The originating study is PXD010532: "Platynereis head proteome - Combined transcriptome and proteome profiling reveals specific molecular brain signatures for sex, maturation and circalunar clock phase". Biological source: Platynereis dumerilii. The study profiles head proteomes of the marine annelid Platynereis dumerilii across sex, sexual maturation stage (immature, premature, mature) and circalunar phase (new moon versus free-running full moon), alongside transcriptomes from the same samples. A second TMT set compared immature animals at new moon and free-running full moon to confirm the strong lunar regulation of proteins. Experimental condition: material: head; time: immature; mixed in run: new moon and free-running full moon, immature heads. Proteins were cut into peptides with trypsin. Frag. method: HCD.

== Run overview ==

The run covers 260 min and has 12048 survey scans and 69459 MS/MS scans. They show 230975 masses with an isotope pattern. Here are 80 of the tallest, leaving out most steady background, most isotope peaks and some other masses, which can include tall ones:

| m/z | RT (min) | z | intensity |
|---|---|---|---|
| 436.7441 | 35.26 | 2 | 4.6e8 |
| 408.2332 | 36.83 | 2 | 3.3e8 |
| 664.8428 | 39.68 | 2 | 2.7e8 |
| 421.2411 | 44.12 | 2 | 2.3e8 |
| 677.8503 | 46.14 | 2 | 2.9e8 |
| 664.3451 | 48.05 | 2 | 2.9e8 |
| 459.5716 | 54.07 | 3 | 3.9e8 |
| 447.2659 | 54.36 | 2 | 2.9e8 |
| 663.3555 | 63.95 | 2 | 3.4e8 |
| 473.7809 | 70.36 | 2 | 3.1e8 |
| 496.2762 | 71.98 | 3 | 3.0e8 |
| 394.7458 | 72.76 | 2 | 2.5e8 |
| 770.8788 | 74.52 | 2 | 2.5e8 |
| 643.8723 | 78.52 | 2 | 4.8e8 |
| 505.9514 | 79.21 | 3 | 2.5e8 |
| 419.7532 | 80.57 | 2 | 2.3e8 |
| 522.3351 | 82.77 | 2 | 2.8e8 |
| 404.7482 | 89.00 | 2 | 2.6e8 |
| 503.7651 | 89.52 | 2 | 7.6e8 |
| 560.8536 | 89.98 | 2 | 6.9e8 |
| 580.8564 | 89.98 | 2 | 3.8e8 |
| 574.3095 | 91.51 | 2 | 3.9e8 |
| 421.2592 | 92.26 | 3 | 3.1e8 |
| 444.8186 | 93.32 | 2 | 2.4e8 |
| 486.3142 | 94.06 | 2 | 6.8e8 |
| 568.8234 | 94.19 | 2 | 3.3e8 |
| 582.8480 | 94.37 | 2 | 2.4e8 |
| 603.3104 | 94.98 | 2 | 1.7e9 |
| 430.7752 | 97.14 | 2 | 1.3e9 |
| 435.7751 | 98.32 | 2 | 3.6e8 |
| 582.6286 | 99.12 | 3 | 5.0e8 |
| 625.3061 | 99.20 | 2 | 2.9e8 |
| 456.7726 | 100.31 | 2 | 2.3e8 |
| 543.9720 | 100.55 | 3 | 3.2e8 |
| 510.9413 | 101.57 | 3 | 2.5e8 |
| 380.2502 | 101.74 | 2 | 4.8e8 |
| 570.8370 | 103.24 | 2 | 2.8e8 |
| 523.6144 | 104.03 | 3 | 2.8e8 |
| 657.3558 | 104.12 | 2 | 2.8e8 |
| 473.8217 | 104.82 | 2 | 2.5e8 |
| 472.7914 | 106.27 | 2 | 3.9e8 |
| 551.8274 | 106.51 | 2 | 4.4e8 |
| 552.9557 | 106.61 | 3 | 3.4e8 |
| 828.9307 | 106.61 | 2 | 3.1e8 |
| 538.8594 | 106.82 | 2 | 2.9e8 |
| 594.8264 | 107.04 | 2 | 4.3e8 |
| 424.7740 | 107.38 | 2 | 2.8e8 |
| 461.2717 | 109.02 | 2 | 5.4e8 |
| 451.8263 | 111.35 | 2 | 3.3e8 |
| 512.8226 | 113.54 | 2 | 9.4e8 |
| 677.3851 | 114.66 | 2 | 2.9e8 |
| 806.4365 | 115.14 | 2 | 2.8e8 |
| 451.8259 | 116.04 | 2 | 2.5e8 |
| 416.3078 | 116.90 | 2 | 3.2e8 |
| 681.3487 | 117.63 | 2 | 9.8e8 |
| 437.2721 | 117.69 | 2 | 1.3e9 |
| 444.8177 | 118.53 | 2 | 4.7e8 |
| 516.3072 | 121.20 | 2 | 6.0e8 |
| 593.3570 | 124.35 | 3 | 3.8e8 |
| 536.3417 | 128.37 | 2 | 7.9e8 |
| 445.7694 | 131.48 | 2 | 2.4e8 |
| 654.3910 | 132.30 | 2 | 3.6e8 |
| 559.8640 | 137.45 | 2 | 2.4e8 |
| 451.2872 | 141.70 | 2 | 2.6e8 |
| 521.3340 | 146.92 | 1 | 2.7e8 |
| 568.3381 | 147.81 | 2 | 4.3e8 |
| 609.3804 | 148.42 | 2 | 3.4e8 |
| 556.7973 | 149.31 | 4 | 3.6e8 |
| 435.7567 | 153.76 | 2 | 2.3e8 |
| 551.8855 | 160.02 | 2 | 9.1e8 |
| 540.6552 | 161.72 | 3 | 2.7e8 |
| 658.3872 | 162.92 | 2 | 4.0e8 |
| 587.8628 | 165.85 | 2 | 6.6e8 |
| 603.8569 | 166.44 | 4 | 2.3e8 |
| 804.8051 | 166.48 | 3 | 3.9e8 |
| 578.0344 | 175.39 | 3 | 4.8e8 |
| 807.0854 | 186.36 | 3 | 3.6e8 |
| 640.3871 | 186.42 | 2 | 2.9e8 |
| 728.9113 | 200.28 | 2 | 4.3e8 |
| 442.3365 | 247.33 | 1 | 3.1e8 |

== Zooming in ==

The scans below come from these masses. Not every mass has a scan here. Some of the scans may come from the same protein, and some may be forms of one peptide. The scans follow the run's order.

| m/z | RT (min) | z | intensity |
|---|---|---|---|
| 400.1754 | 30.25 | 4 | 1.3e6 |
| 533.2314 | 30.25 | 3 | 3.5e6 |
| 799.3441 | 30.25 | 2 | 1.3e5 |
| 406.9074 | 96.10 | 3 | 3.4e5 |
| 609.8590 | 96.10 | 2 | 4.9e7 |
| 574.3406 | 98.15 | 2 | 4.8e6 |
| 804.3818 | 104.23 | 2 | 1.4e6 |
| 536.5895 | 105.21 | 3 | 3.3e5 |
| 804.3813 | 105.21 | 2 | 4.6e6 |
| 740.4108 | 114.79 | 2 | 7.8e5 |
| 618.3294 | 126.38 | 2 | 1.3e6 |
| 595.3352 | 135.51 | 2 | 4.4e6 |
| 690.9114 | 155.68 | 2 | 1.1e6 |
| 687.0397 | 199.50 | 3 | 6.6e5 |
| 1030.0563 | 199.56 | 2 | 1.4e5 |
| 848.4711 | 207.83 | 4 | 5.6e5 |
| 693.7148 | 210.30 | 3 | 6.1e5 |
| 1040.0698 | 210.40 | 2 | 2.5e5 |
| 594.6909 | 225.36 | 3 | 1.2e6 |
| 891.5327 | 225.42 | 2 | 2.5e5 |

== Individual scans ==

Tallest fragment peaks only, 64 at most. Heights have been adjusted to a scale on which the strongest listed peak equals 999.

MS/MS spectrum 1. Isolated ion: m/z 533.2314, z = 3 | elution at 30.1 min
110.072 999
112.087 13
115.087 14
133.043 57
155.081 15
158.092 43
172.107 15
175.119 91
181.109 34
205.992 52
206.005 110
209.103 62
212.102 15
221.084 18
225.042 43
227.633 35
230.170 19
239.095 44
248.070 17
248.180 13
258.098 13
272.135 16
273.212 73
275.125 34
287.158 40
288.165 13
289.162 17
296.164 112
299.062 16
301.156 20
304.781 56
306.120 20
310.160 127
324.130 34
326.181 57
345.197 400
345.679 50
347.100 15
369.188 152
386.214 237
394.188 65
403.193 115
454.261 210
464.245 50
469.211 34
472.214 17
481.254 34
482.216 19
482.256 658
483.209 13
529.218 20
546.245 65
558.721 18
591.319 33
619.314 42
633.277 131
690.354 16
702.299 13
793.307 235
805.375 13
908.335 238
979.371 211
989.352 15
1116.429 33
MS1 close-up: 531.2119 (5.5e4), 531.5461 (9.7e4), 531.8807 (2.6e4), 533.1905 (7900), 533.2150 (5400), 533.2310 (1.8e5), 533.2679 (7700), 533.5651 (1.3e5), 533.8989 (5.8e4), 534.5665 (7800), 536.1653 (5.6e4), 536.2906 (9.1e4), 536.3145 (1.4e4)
Proposed sequence: (tmt)-DHHADC(cam)SC(cam)PGGR
Conf.: very strong
Source protein: Giant globin linker protein (L2a, A0A7U1GJL6, Platynereis dumerilii)
Assigned peaks: 110.072: Imm-H, 112.087: Imm-R-17, 133.043: Imm-C(cam), 155.081: int(PG), 158.092: y1-17, 175.119: y1, 181.109: int(HA-28), 209.103: int(HA), 212.102: int(PGG), 230.170: tag ion, 248.070: int(C(cam)S), 272.135: y3-17, 275.125: int(HH), 289.162: y3, 301.156: b3-18^2, 310.160: b3^2, 324.130: int(HAD), 345.197: b1, 345.679: b4^2, 347.100: int(ADC(cam)), 369.188: y4-17, 386.214: y4, 394.188: b5-18^2, 403.193: b5^2, 454.261: a2, 464.245: b2-18, 482.256: b2, 483.209: b6^2, 529.218: y5-17, 546.245: y5, 558.721: y10^2, 591.319: a3, 619.314: b3, 633.277: y6, 690.354: b4, 793.307: y7, 805.375: b5, 908.335: y8, 979.371: y9, 1116.429: y10

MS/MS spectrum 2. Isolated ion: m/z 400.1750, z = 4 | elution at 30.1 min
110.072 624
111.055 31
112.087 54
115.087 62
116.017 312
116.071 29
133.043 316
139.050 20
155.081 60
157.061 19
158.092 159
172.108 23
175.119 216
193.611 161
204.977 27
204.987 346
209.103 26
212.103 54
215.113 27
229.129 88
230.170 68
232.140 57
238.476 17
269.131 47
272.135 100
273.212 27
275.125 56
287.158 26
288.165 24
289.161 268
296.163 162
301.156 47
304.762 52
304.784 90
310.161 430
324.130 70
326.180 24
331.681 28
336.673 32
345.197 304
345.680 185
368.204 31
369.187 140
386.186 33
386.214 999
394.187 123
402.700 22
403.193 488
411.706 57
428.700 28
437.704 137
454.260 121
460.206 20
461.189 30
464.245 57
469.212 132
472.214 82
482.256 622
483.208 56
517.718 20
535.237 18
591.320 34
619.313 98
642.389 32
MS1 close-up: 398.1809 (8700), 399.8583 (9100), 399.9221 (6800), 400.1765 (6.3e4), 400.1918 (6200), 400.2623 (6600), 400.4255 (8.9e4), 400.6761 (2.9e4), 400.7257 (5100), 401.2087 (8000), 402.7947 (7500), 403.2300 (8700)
Same neutral mass as scan 1, in a different charge state and at about the same time. Recurring here: that scan's b3, b3^2, b4^2, b5^2, b6^2, y1, y3 and y4.
Proposed sequence: (tmt)-DHHADC(cam)SC(cam)PGGR
Conf.: very strong
Source protein: Giant globin linker protein (L2a, A0A7U1GJL6, Platynereis dumerilii)
Assigned peaks: 110.072: Imm-H, 112.087: Imm-R-17, 133.043: Imm-C(cam), 155.081: int(PG), 158.092: y1-17, 175.119: y1, 193.611: y4^2, 209.103: int(HA), 212.103: int(PGG), 215.113: y2-17, 230.170: tag ion, 232.140: y2, 269.131: b5^3, 272.135: y3-17, 275.125: int(HH), 289.161: y3, 301.156: b3-18^2, 310.161: b3^2, 324.130: int(HAD), 336.673: b4-18^2, 345.197: b1, 345.680: b4^2, 368.204: y4-18, 369.187: y4-17, 386.214: y4, 394.187: b5-18^2, 403.193: b5^2, 454.260: a2, 461.189: int(HHAD), 464.245: b2-18, 482.256: b2, 483.208: b6^2, 517.718: b7-18^2, 591.320: a3, 619.313: b3

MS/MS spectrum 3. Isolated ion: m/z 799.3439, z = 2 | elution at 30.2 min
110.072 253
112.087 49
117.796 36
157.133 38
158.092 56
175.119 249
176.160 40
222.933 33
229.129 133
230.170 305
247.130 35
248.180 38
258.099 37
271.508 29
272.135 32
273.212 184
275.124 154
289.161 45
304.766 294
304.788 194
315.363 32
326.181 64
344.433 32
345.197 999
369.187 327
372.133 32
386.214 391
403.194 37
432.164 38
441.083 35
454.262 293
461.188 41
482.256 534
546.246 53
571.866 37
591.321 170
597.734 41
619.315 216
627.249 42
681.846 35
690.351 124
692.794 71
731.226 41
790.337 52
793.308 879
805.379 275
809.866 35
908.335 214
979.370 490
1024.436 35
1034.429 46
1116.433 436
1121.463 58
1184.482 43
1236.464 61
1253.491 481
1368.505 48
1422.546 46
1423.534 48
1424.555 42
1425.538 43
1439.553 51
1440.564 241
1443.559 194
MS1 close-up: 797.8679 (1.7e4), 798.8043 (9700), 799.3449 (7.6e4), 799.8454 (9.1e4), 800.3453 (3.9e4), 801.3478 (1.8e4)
Same neutral mass as scan 1, at another charge and at about the same time. Recurring here: scan 1's y1, y3, y4, y5, y7, y8, y9 and y10.
Proposed sequence: (tmt)-DHHADC(cam)SC(cam)PGGR
Conf.: very strong
Source protein: Giant globin linker protein (L2a, A0A7U1GJL6, Platynereis dumerilii)
Assigned peaks: 110.072: Imm-H, 112.087: Imm-R-17, 158.092: y1-17, 175.119: y1, 230.170: tag ion, 247.130: int(HH-28), 272.135: y3-17, 275.124: int(HH), 289.161: y3, 345.197: b1, 369.187: y4-17, 372.133: int(C(cam)PGG), 386.214: y4, 454.262: a2, 461.188: int(HHAD), 482.256: b2, 546.246: y5, 591.321: a3, 597.734: b8-18^2, 619.315: b3, 627.249: y11^2, 690.351: b4, 790.337: prec-18^2, 793.308: y7, 805.379: b5, 908.335: y8, 979.370: y9, 1034.429: b7-18, 1116.433: y10, 1236.464: y11-17, 1253.491: y11

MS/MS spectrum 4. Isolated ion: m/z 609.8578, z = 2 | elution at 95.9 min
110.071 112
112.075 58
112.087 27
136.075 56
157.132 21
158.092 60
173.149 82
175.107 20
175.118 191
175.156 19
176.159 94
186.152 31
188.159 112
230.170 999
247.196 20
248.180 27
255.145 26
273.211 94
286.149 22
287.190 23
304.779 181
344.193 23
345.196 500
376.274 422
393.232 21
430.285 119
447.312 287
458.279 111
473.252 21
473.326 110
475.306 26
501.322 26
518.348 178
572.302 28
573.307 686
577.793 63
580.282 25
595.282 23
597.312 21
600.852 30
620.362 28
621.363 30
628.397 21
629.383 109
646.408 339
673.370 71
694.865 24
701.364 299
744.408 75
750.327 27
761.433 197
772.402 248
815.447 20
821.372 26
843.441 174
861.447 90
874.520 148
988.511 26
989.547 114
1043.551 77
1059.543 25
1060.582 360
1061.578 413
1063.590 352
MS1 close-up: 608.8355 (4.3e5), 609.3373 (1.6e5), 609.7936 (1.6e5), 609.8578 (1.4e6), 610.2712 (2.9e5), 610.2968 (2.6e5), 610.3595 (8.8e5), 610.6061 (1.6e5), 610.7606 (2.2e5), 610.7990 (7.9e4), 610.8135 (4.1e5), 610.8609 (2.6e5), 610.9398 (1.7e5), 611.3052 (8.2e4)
Proposed sequence: (tmt)-DIDQAAK(tmt)
Conf.: very strong
Source protein: ATPase protein 9 (A4VB20, Platynereis dumerilii)
Assigned peaks: 230.170: tag ion, 345.196: b1, 376.274: y1, 430.285: a2, 447.312: y2, 458.279: b2, 501.322: y3-17, 518.348: y3, 573.307: b3, 600.852: prec-18^2, 628.397: y4-18, 629.383: y4-17, 646.408: y4, 673.370: a4, 701.364: b4, 744.408: y5-17, 761.433: y5, 772.402: b5, 815.447: a6, 843.441: b6, 874.520: y6

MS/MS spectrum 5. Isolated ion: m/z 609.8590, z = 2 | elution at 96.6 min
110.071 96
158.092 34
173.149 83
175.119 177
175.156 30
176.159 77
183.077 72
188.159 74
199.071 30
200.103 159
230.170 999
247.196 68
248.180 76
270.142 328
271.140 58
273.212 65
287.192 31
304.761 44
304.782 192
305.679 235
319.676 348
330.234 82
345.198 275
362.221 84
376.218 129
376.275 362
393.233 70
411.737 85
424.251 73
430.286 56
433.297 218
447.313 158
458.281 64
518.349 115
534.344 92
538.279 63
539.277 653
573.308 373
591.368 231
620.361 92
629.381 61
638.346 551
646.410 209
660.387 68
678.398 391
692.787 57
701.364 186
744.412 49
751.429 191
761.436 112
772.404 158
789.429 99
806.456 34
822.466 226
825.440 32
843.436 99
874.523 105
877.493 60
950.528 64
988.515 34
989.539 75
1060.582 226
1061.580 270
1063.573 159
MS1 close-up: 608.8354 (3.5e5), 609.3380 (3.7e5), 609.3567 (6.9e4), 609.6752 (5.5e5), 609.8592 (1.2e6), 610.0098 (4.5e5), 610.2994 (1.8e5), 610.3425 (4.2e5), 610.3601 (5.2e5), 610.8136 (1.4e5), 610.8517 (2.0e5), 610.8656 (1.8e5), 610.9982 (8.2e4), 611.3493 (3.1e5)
The same precursor as scan 4. Shared peaks include scan 4's b5, b6, y1, y2, y3, y4, y5 and y6.
Proposed sequence: (tmt)-DIDQAAK(tmt)
Conf.: very strong
Source protein: ATPase protein 9 (A4VB20, Platynereis dumerilii)
Assigned peaks: 230.170: tag ion, 271.140: int(QAA), 345.198: b1, 376.275: y1, 430.286: a2, 447.313: y2, 458.281: b2, 518.349: y3, 573.308: b3, 629.381: y4-17, 646.410: y4, 701.364: b4, 744.412: y5-17, 761.436: y5, 772.404: b5, 843.436: b6, 874.523: y6

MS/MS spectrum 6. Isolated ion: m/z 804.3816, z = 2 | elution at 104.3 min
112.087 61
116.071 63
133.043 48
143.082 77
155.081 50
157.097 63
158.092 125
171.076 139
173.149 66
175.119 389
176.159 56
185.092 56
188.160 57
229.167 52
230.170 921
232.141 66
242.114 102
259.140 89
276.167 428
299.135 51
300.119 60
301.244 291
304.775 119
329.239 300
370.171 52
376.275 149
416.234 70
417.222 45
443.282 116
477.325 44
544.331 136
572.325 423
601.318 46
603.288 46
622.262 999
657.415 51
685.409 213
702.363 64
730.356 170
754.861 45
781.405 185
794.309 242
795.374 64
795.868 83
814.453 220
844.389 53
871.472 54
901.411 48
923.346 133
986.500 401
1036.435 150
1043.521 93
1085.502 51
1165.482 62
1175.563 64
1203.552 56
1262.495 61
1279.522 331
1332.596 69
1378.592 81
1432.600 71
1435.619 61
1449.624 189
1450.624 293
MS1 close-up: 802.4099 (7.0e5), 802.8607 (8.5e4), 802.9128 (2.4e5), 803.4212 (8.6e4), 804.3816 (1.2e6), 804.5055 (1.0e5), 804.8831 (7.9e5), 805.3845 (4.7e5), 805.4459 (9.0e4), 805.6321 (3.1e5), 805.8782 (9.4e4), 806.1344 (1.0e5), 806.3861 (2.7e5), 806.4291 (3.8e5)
Proposed sequence: (tmt)-VNEIEGN(deam)GC(cam)ETR
Conf.: very strong
Source protein: Giant globin linker protein (L2a, A0A7U1GJL6, Platynereis dumerilii)
Assigned peaks: 112.087: Imm-R-17, 133.043: Imm-C(cam), 158.092: y1-17, 175.119: y1, 230.170: tag ion, 259.140: y2-17, 276.167: y2, 301.244: a1, 329.239: b1, 443.282: b2, 544.331: a3, 572.325: b3, 622.262: y5, 657.415: a4, 685.409: b4, 794.309: y7, 795.374: prec-18^2, 795.868: prec-17^2, 814.453: b5, 871.472: b6, 923.346: y8, 986.500: b7, 1036.435: y9, 1043.521: b8, 1165.482: y10, 1175.563: a9, 1203.552: b9, 1262.495: y11-17, 1279.522: y11, 1332.596: b10

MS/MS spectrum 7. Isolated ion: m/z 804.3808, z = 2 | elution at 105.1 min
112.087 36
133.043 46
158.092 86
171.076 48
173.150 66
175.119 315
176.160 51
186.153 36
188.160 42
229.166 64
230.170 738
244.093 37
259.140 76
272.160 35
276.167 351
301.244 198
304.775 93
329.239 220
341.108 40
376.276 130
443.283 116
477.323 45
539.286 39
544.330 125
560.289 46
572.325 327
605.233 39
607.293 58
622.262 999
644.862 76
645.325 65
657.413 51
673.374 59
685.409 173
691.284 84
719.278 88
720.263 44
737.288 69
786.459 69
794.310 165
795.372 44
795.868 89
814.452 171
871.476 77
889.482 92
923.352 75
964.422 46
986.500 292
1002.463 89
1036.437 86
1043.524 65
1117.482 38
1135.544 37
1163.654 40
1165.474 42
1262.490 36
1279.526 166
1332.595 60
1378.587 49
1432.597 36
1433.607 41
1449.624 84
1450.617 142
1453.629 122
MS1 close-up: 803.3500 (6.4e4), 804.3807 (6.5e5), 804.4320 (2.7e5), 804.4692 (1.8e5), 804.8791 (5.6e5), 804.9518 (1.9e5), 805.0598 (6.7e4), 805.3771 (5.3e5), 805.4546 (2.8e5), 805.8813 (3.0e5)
The same precursor as scan 6. The peaks in common include that scan's y1, y2, y5, y7, y8, y9, y10 and y11.
Proposed sequence: (tmt)-VNEIEGN(deam)GC(cam)ETR
Conf.: very strong
Source protein: Giant globin linker protein (L2a, A0A7U1GJL6, Platynereis dumerilii)
Assigned peaks: 112.087: Imm-R-17, 133.043: Imm-C(cam), 158.092: y1-17, 175.119: y1, 230.170: tag ion, 244.093: int(NE), 259.140: y2-17, 276.167: y2, 301.244: a1, 329.239: b1, 443.283: b2, 544.330: a3, 572.325: b3, 605.233: y5-17, 622.262: y5, 657.413: a4, 685.409: b4, 719.278: y6-18, 720.263: y6-17, 737.288: y6, 786.459: a5, 794.310: y7, 795.372: prec-18^2, 795.868: prec-17^2, 814.452: b5, 871.476: b6, 923.352: y8, 986.500: b7, 1036.437: y9, 1043.524: b8, 1165.474: y10, 1262.490: y11-17, 1279.526: y11, 1332.595: b10

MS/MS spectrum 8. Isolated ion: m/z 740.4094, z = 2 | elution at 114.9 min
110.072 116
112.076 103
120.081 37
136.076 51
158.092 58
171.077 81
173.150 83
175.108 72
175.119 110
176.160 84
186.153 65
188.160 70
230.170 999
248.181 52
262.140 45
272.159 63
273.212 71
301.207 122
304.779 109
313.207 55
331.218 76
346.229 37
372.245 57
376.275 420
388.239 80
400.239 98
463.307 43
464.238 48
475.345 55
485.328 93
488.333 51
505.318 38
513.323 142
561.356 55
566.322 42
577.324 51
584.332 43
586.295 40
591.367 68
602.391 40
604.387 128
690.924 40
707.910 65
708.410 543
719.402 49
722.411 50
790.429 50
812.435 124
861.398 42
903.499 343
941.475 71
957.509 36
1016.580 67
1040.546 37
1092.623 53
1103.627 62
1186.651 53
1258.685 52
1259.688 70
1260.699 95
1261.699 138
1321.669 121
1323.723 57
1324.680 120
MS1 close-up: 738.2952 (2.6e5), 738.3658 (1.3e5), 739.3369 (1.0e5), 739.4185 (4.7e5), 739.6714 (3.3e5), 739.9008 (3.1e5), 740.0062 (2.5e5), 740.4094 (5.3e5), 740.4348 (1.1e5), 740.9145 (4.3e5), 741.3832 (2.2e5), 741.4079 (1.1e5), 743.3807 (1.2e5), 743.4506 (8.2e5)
Proposed sequence: (tmt)-M(ox)SLPSDEVK(tmt)
Conf.: very strong
Source protein: Whitinin (V5TCC5, Platynereis dumerilii)
Assigned peaks: 230.170: tag ion, 376.275: y1, 400.239: b2-64, 464.238: b2, 475.345: y2, 513.323: b3-64, 577.324: b3, 604.387: y3, 708.410: prec-64^2, 812.435: b6-64, 903.499: y6, 941.475: b7-64, 1016.580: y7, 1040.546: b8-64, 1103.627: y8

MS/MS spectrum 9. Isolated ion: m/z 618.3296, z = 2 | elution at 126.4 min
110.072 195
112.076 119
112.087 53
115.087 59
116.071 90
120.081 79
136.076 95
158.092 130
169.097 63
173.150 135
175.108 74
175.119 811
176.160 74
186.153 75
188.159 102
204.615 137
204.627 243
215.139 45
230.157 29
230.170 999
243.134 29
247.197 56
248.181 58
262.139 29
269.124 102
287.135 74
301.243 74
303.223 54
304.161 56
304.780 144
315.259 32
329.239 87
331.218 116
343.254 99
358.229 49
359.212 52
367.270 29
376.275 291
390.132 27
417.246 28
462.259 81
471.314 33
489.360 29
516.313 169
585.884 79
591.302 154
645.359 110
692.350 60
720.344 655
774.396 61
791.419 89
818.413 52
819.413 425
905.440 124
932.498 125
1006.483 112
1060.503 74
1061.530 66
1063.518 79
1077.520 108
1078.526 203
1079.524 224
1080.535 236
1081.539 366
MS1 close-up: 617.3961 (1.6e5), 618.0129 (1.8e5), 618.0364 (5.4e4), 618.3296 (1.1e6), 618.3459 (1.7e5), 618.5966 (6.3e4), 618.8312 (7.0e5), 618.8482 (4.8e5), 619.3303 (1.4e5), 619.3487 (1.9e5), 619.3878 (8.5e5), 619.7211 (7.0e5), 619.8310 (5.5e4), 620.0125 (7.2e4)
Proposed sequence: (tmt)-TMEEVIER
Conf.: very strong
Source protein: Aldehyde dehydrogenase 1 (A0A2R4A6R9, Platynereis dumerilii)
Assigned peaks: 112.087: Imm-R-17, 158.092: y1-17, 175.119: y1, 230.170: tag ion, 287.135: y2-17, 303.223: a1, 304.161: y2, 331.218: b1, 390.132: int(MEE), 417.246: y3, 462.259: b2, 516.313: y4, 591.302: b3, 645.359: y5, 692.350: a4, 720.344: b4, 774.396: y6, 791.419: a5, 819.413: b5, 905.440: y7, 932.498: b6, 1061.530: b7

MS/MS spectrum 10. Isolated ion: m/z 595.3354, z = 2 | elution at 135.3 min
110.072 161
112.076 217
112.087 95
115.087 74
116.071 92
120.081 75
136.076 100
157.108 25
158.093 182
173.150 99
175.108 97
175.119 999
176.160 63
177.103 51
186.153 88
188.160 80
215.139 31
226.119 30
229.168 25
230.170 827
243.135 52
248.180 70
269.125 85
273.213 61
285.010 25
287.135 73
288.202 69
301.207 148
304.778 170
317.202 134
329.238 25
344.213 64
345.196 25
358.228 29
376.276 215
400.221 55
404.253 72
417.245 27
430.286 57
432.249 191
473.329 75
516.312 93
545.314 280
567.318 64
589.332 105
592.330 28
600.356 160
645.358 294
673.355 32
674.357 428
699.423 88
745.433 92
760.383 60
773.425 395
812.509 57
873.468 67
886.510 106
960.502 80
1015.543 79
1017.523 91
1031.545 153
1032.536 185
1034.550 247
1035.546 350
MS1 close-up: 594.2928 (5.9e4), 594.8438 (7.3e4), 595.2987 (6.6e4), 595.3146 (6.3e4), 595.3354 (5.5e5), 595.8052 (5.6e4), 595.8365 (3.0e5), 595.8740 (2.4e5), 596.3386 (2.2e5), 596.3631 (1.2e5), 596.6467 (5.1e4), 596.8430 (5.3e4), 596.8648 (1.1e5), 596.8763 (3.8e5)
Proposed sequence: (tmt)-SIDEVIER
Conf.: very strong
Source protein: aldehyde dehydrogenase (NAD(+)) (A0A2R4A6T2, Platynereis dumerilii)
Assigned peaks: 112.087: Imm-R-17, 157.108: y1-18, 158.093: y1-17, 175.119: y1, 230.170: tag ion, 287.135: y2-17, 317.202: b1, 400.221: y3-17, 417.245: y3, 430.286: b2, 516.312: y4, 545.314: b3, 645.358: y5, 674.357: b4, 745.433: a5, 760.383: y6, 773.425: b5, 873.468: y7, 886.510: b6, 1015.543: b7

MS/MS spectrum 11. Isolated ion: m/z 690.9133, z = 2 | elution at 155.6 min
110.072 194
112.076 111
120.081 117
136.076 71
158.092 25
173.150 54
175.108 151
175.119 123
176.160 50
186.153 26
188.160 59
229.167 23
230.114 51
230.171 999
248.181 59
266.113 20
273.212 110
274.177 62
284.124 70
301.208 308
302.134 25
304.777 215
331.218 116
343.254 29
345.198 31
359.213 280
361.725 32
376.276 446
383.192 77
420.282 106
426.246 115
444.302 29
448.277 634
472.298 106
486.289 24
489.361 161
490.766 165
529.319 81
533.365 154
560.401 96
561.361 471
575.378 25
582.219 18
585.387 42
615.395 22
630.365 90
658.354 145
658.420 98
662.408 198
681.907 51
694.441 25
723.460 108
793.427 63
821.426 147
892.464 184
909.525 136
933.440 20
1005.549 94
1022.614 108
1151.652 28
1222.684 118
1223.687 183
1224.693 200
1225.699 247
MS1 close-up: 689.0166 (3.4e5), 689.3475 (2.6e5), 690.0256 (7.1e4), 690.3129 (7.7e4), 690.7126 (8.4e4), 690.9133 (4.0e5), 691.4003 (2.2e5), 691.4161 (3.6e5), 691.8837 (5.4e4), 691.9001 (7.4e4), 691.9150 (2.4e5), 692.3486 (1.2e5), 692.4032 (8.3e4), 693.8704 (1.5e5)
Proposed sequence: (tmt)-ELGEYALK(tmt)
Conf.: very strong
Source protein: Aldehyde dehydrogenase 1 (A0A2R4A6R9, Platynereis dumerilii)
Assigned peaks: 136.076: Imm-Y, 230.171: tag ion, 331.218: a1, 359.213: b1, 376.276: y1, 444.302: a2, 472.298: b2, 489.361: y2, 529.319: b3, 560.401: y3, 630.365: a4, 658.354: b4, 681.907: prec-18^2, 723.460: y4, 793.427: a5, 821.426: b5, 892.464: b6, 909.525: y6, 1005.549: b7, 1022.614: y7

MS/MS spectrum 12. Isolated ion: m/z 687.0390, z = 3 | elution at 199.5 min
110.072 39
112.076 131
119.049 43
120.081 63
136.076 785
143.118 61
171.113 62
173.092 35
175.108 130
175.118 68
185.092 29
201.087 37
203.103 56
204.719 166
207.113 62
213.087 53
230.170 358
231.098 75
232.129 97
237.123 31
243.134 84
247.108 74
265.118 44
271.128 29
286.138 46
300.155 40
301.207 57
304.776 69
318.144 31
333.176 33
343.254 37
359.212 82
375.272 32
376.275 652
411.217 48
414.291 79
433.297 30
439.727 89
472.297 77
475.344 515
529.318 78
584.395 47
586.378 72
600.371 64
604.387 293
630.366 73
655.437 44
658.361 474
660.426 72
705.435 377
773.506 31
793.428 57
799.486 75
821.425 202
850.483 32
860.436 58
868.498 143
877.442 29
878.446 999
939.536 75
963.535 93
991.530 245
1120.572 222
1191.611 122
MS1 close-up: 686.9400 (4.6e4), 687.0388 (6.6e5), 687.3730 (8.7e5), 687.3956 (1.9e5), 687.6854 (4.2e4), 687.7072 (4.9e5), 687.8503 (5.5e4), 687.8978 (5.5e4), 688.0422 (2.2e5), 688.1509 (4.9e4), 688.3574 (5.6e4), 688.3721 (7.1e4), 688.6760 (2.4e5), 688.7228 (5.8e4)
Proposed sequence: (tmt)-ELGEYGLEAYTEVK(tmt)
Conf.: very strong
Source protein: aldehyde dehydrogenase (NAD(+)) (A0A2R4A6T2, Platynereis dumerilii)
Assigned peaks: 136.076: Imm-Y, 143.118: int(LG-28), 171.113: int(LG), 173.092: int(EA-28), 201.087: int(EA), 203.103: int(TE-28), 213.087: int(TE-18), 230.170: tag ion, 231.098: int(TE), 237.123: int(YT-28), 243.134: int(LE), 247.108: int(YT-18), 265.118: int(YT), 300.155: int(LGE), 359.212: b1, 376.275: y1, 472.297: b2, 475.344: y2, 529.318: b3, 586.378: y3-18, 604.387: y3, 630.366: a4, 658.361: b4, 705.435: y4, 793.428: a5, 821.425: b5, 850.483: y5-18, 860.436: b6-18, 868.498: y5, 878.446: b6, 939.536: y6, 963.535: a7, 991.530: b7, 1120.572: b8, 1191.611: b9

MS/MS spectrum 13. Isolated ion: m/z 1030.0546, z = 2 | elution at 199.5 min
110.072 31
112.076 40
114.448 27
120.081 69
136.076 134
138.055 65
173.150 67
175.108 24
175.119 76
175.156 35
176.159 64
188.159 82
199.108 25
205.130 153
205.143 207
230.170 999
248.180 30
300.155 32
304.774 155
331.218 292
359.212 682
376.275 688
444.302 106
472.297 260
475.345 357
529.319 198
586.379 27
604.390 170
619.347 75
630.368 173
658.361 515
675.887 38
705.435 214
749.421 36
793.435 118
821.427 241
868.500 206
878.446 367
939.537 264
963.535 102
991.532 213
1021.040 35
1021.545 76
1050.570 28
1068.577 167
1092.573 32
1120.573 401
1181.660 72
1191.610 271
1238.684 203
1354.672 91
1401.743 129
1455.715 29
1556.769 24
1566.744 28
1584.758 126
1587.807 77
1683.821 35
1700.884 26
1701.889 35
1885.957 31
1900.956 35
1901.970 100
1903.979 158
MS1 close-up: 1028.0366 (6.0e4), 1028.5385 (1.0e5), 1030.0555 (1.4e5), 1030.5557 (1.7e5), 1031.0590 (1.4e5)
The same neutral mass as scan 12, at another charge and at about the same time. Recurring here: scan 12's b8, b9, y1, y2, y3, y4, y5 and y6.
Proposed sequence: (tmt)-ELGEYGLEAYTEVK(tmt)
Conf.: very strong
Source protein: aldehyde dehydrogenase (NAD(+)) (A0A2R4A6T2, Platynereis dumerilii)
Assigned peaks: 136.076: Imm-Y, 230.170: tag ion, 300.155: int(LGE), 331.218: a1, 359.212: b1, 376.275: y1, 444.302: a2, 472.297: b2, 475.345: y2, 529.319: b3, 586.379: y3-18, 604.390: y3, 630.368: a4, 658.361: b4, 705.435: y4, 821.427: b5, 868.500: y5, 878.446: b6, 939.537: y6, 963.535: a7, 991.532: b7, 1021.040: prec-18^2, 1021.545: prec-17^2, 1050.570: y7-18, 1068.577: y7, 1092.573: a8, 1120.573: b8, 1181.660: y8, 1191.610: b9, 1238.684: y9, 1354.672: b10, 1401.743: y10, 1455.715: b11, 1556.769: a12, 1566.744: b12-18, 1584.758: b12, 1587.807: y12, 1683.821: b13, 1700.884: y13, 1701.889: y13 isotope

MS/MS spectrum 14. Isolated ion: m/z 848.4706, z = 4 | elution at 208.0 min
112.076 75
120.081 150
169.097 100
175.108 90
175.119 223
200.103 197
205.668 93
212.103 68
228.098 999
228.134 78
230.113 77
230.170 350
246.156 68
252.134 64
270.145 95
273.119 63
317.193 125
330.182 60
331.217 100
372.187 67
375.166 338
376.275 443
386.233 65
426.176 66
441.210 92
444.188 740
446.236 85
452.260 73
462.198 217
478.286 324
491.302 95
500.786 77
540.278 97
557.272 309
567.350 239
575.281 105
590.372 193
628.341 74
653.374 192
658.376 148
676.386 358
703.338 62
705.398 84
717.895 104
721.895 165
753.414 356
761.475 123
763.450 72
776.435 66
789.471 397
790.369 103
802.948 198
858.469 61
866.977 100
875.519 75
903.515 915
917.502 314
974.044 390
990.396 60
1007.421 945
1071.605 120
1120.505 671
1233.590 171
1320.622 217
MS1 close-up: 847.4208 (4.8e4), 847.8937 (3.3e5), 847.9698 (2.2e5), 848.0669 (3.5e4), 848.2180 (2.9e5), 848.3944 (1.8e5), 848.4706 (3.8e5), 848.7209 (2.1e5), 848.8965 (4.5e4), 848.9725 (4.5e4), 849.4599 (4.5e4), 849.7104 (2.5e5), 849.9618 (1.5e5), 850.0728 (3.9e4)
Proposed sequence: (tmt)-TFPTINPATGNVITQVAEGDK(tmt)ADVDK(tmt) with an M+2 precursor
Conf.: very strong
Source protein: aldehyde dehydrogenase (NAD(+)) (A0A2R4A6T2, Platynereis dumerilii)
Assigned peaks: 120.081: Imm-F, 169.097: int(PA), 212.103: int(NP), 228.134: int(IN), 230.113: int(TQ), 230.170: tag ion, 246.156: y2^2, 252.134: int(PAT-18), 270.145: int(PAT), 273.119: int(TGN), 331.217: b1, 372.187: int(TGNV), 376.275: y1, 441.210: int(PATGN), 478.286: b2, 491.302: y2, 540.278: int(PATGNV), 567.350: y6^2, 590.372: y3, 653.374: y8^2, 658.376: b4-18, 676.386: b4, 705.398: y4, 717.895: y9^2, 753.414: y10^2, 761.475: a5, 776.435: y5, 789.471: b5, 802.948: y11^2, 858.469: y12-17^2, 866.977: y12^2, 875.519: a6, 903.515: b6, 917.502: y13^2, 974.044: y14^2, 1071.605: b8

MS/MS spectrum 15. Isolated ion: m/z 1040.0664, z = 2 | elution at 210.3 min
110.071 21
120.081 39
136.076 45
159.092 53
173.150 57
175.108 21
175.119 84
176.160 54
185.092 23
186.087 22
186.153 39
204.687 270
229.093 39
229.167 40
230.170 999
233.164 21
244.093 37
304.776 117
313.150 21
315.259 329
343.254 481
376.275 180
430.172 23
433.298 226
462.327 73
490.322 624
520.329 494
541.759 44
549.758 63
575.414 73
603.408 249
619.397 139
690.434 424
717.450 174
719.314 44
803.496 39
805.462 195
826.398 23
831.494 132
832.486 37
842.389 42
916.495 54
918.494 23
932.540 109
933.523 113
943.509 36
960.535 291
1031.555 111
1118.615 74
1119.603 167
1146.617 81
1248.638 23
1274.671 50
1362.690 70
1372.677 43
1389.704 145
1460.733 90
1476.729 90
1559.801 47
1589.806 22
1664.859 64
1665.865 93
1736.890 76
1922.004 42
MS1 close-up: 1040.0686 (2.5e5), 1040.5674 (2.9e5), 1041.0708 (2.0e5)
Proposed sequence: (tmt)-IFINNEWQDAVSGK(tmt)
Conf.: very strong
Source protein: aldehyde dehydrogenase (NAD(+)) (A0A2R4A6T2, Platynereis dumerilii)
Assigned peaks: 120.081: Imm-F, 159.092: Imm-W, 229.093: int(NN), 230.170: tag ion, 244.093: int(NE), 315.259: a1, 343.254: b1, 376.275: y1, 430.172: int(NEW), 433.298: y2, 462.327: a2, 490.322: b2, 520.329: y3, 575.414: a3, 603.408: b3, 619.397: y4, 690.434: y5, 717.450: b4, 803.496: a5, 805.462: y6, 831.494: b5, 916.495: y7-17, 932.540: a6, 933.523: y7, 943.509: b6-17, 960.535: b6, 1031.555: prec-17^2, 1118.615: a7, 1119.603: y8, 1146.617: b7, 1248.638: y9, 1274.671: b8, 1362.690: y10, 1372.677: b9-17, 1389.704: b9, 1460.733: b10, 1476.729: y11, 1559.801: b11, 1589.806: y12, 1736.890: y13

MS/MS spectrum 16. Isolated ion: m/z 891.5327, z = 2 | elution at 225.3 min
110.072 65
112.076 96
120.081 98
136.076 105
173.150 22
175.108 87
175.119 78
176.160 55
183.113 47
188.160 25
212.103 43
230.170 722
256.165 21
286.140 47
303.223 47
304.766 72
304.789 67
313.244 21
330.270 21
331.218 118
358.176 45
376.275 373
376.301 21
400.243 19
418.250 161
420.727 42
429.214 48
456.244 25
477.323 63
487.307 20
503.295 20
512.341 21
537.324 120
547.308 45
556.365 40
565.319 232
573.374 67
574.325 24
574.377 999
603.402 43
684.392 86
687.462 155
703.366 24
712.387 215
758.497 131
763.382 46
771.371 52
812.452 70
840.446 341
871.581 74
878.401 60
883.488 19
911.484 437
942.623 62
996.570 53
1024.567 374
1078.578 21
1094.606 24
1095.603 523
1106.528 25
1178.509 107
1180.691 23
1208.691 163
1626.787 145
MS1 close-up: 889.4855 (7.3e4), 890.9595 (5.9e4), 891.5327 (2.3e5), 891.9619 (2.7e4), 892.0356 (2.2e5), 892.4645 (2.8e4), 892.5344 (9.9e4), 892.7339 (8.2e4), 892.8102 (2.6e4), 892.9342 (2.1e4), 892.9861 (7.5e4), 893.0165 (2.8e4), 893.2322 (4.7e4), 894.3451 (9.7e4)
Proposed sequence: (tmt)-TSFFQALAIPTK(tmt)
Conf.: very strong
Source protein: Large ribosomal subunit protein uL10 (Q2N1B1, Platynereis dumerilii)
Assigned peaks: 120.081: Imm-F, 230.170: tag ion, 256.165: int(ALA), 303.223: a1, 331.218: b1, 376.275: y1, 400.243: b2-18, 418.250: b2, 477.323: y2, 537.324: a3, 547.308: b3-18, 556.365: y3-18, 565.319: b3, 574.377: y3, 684.392: a4, 687.462: y4, 712.387: b4, 758.497: y5, 812.452: a5, 840.446: b5, 871.581: y6, 883.488: a6, 911.484: b6, 942.623: y7, 996.570: a7, 1024.567: b7, 1078.578: b8-17, 1095.603: b8, 1180.691: a9, 1208.691: b9

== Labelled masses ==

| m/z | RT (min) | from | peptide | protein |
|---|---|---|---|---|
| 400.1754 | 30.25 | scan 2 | (tmt)-DHHADC(cam)SC(cam)PGGR | L2a |
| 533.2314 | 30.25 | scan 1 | (tmt)-DHHADC(cam)SC(cam)PGGR | L2a |
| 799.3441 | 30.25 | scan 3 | (tmt)-DHHADC(cam)SC(cam)PGGR | L2a |
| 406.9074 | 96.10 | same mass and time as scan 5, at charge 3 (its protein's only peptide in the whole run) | (tmt)-DIDQAAK(tmt) | ATPase protein 9 (A4VB20) (rests on one peptide) |
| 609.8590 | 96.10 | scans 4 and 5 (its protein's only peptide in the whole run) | (tmt)-DIDQAAK(tmt) | ATPase protein 9 (A4VB20) (rests on one peptide) |
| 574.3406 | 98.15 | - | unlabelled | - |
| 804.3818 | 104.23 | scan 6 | (tmt)-VNEIEGN(deam)GC(cam)ETR | L2a |
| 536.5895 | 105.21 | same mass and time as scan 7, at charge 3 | (tmt)-VNEIEGN(deam)GC(cam)ETR | L2a |
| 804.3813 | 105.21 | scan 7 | (tmt)-VNEIEGN(deam)GC(cam)ETR | L2a |
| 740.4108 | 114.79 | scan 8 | (tmt)-M(ox)SLPSDEVK(tmt) | Whitinin (V5TCC5) |
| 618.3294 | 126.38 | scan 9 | (tmt)-TMEEVIER | Aldehyde dehydrogenase 1 (A0A2R4A6R9) |
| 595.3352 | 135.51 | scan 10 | (tmt)-SIDEVIER | aldehyde dehydrogenase (NAD(+)) (A0A2R4A6T2) |
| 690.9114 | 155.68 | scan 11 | (tmt)-ELGEYALK(tmt) | Aldehyde dehydrogenase 1 (A0A2R4A6R9) |
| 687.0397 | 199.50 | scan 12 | (tmt)-ELGEYGLEAYTEVK(tmt) | aldehyde dehydrogenase (NAD(+)) (A0A2R4A6T2) |
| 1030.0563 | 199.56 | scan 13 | (tmt)-ELGEYGLEAYTEVK(tmt) | aldehyde dehydrogenase (NAD(+)) (A0A2R4A6T2) |
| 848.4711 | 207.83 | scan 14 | (tmt)-TFPTINPATGNVITQVAEGDK(tmt)ADVDK(tmt) with an M+2 precursor | aldehyde dehydrogenase (NAD(+)) (A0A2R4A6T2) |
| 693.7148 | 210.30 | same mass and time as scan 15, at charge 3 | (tmt)-IFINNEWQDAVSGK(tmt) | aldehyde dehydrogenase (NAD(+)) (A0A2R4A6T2) |
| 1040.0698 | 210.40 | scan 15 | (tmt)-IFINNEWQDAVSGK(tmt) | aldehyde dehydrogenase (NAD(+)) (A0A2R4A6T2) |
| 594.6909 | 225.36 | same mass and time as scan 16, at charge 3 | (tmt)-TSFFQALAIPTK(tmt) | Large ribosomal subunit protein uL10 (Q2N1B1) |
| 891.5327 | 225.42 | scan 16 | (tmt)-TSFFQALAIPTK(tmt) | Large ribosomal subunit protein uL10 (Q2N1B1) |

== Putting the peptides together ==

- Scans 1, 2, 3, 6 and 7: 2 peptides of Giant globin linker protein (L2a, A0A7U1GJL6, Platynereis dumerilii). These scans cover residues 20-31 and 82-93 of its 257 residues.
- Scans 9 and 11: 2 peptides of Aldehyde dehydrogenase 1 (A0A2R4A6R9, Platynereis dumerilii). These scans cover residues 403-410 and 467-474 of its 491 residues.
- Scans 10, 12, 13, 14 and 15: 4 peptides of aldehyde dehydrogenase (NAD(+)) (A0A2R4A6T2, Platynereis dumerilii). These scans cover residues 53-92, 443-450 and 507-520 of its 531 residues.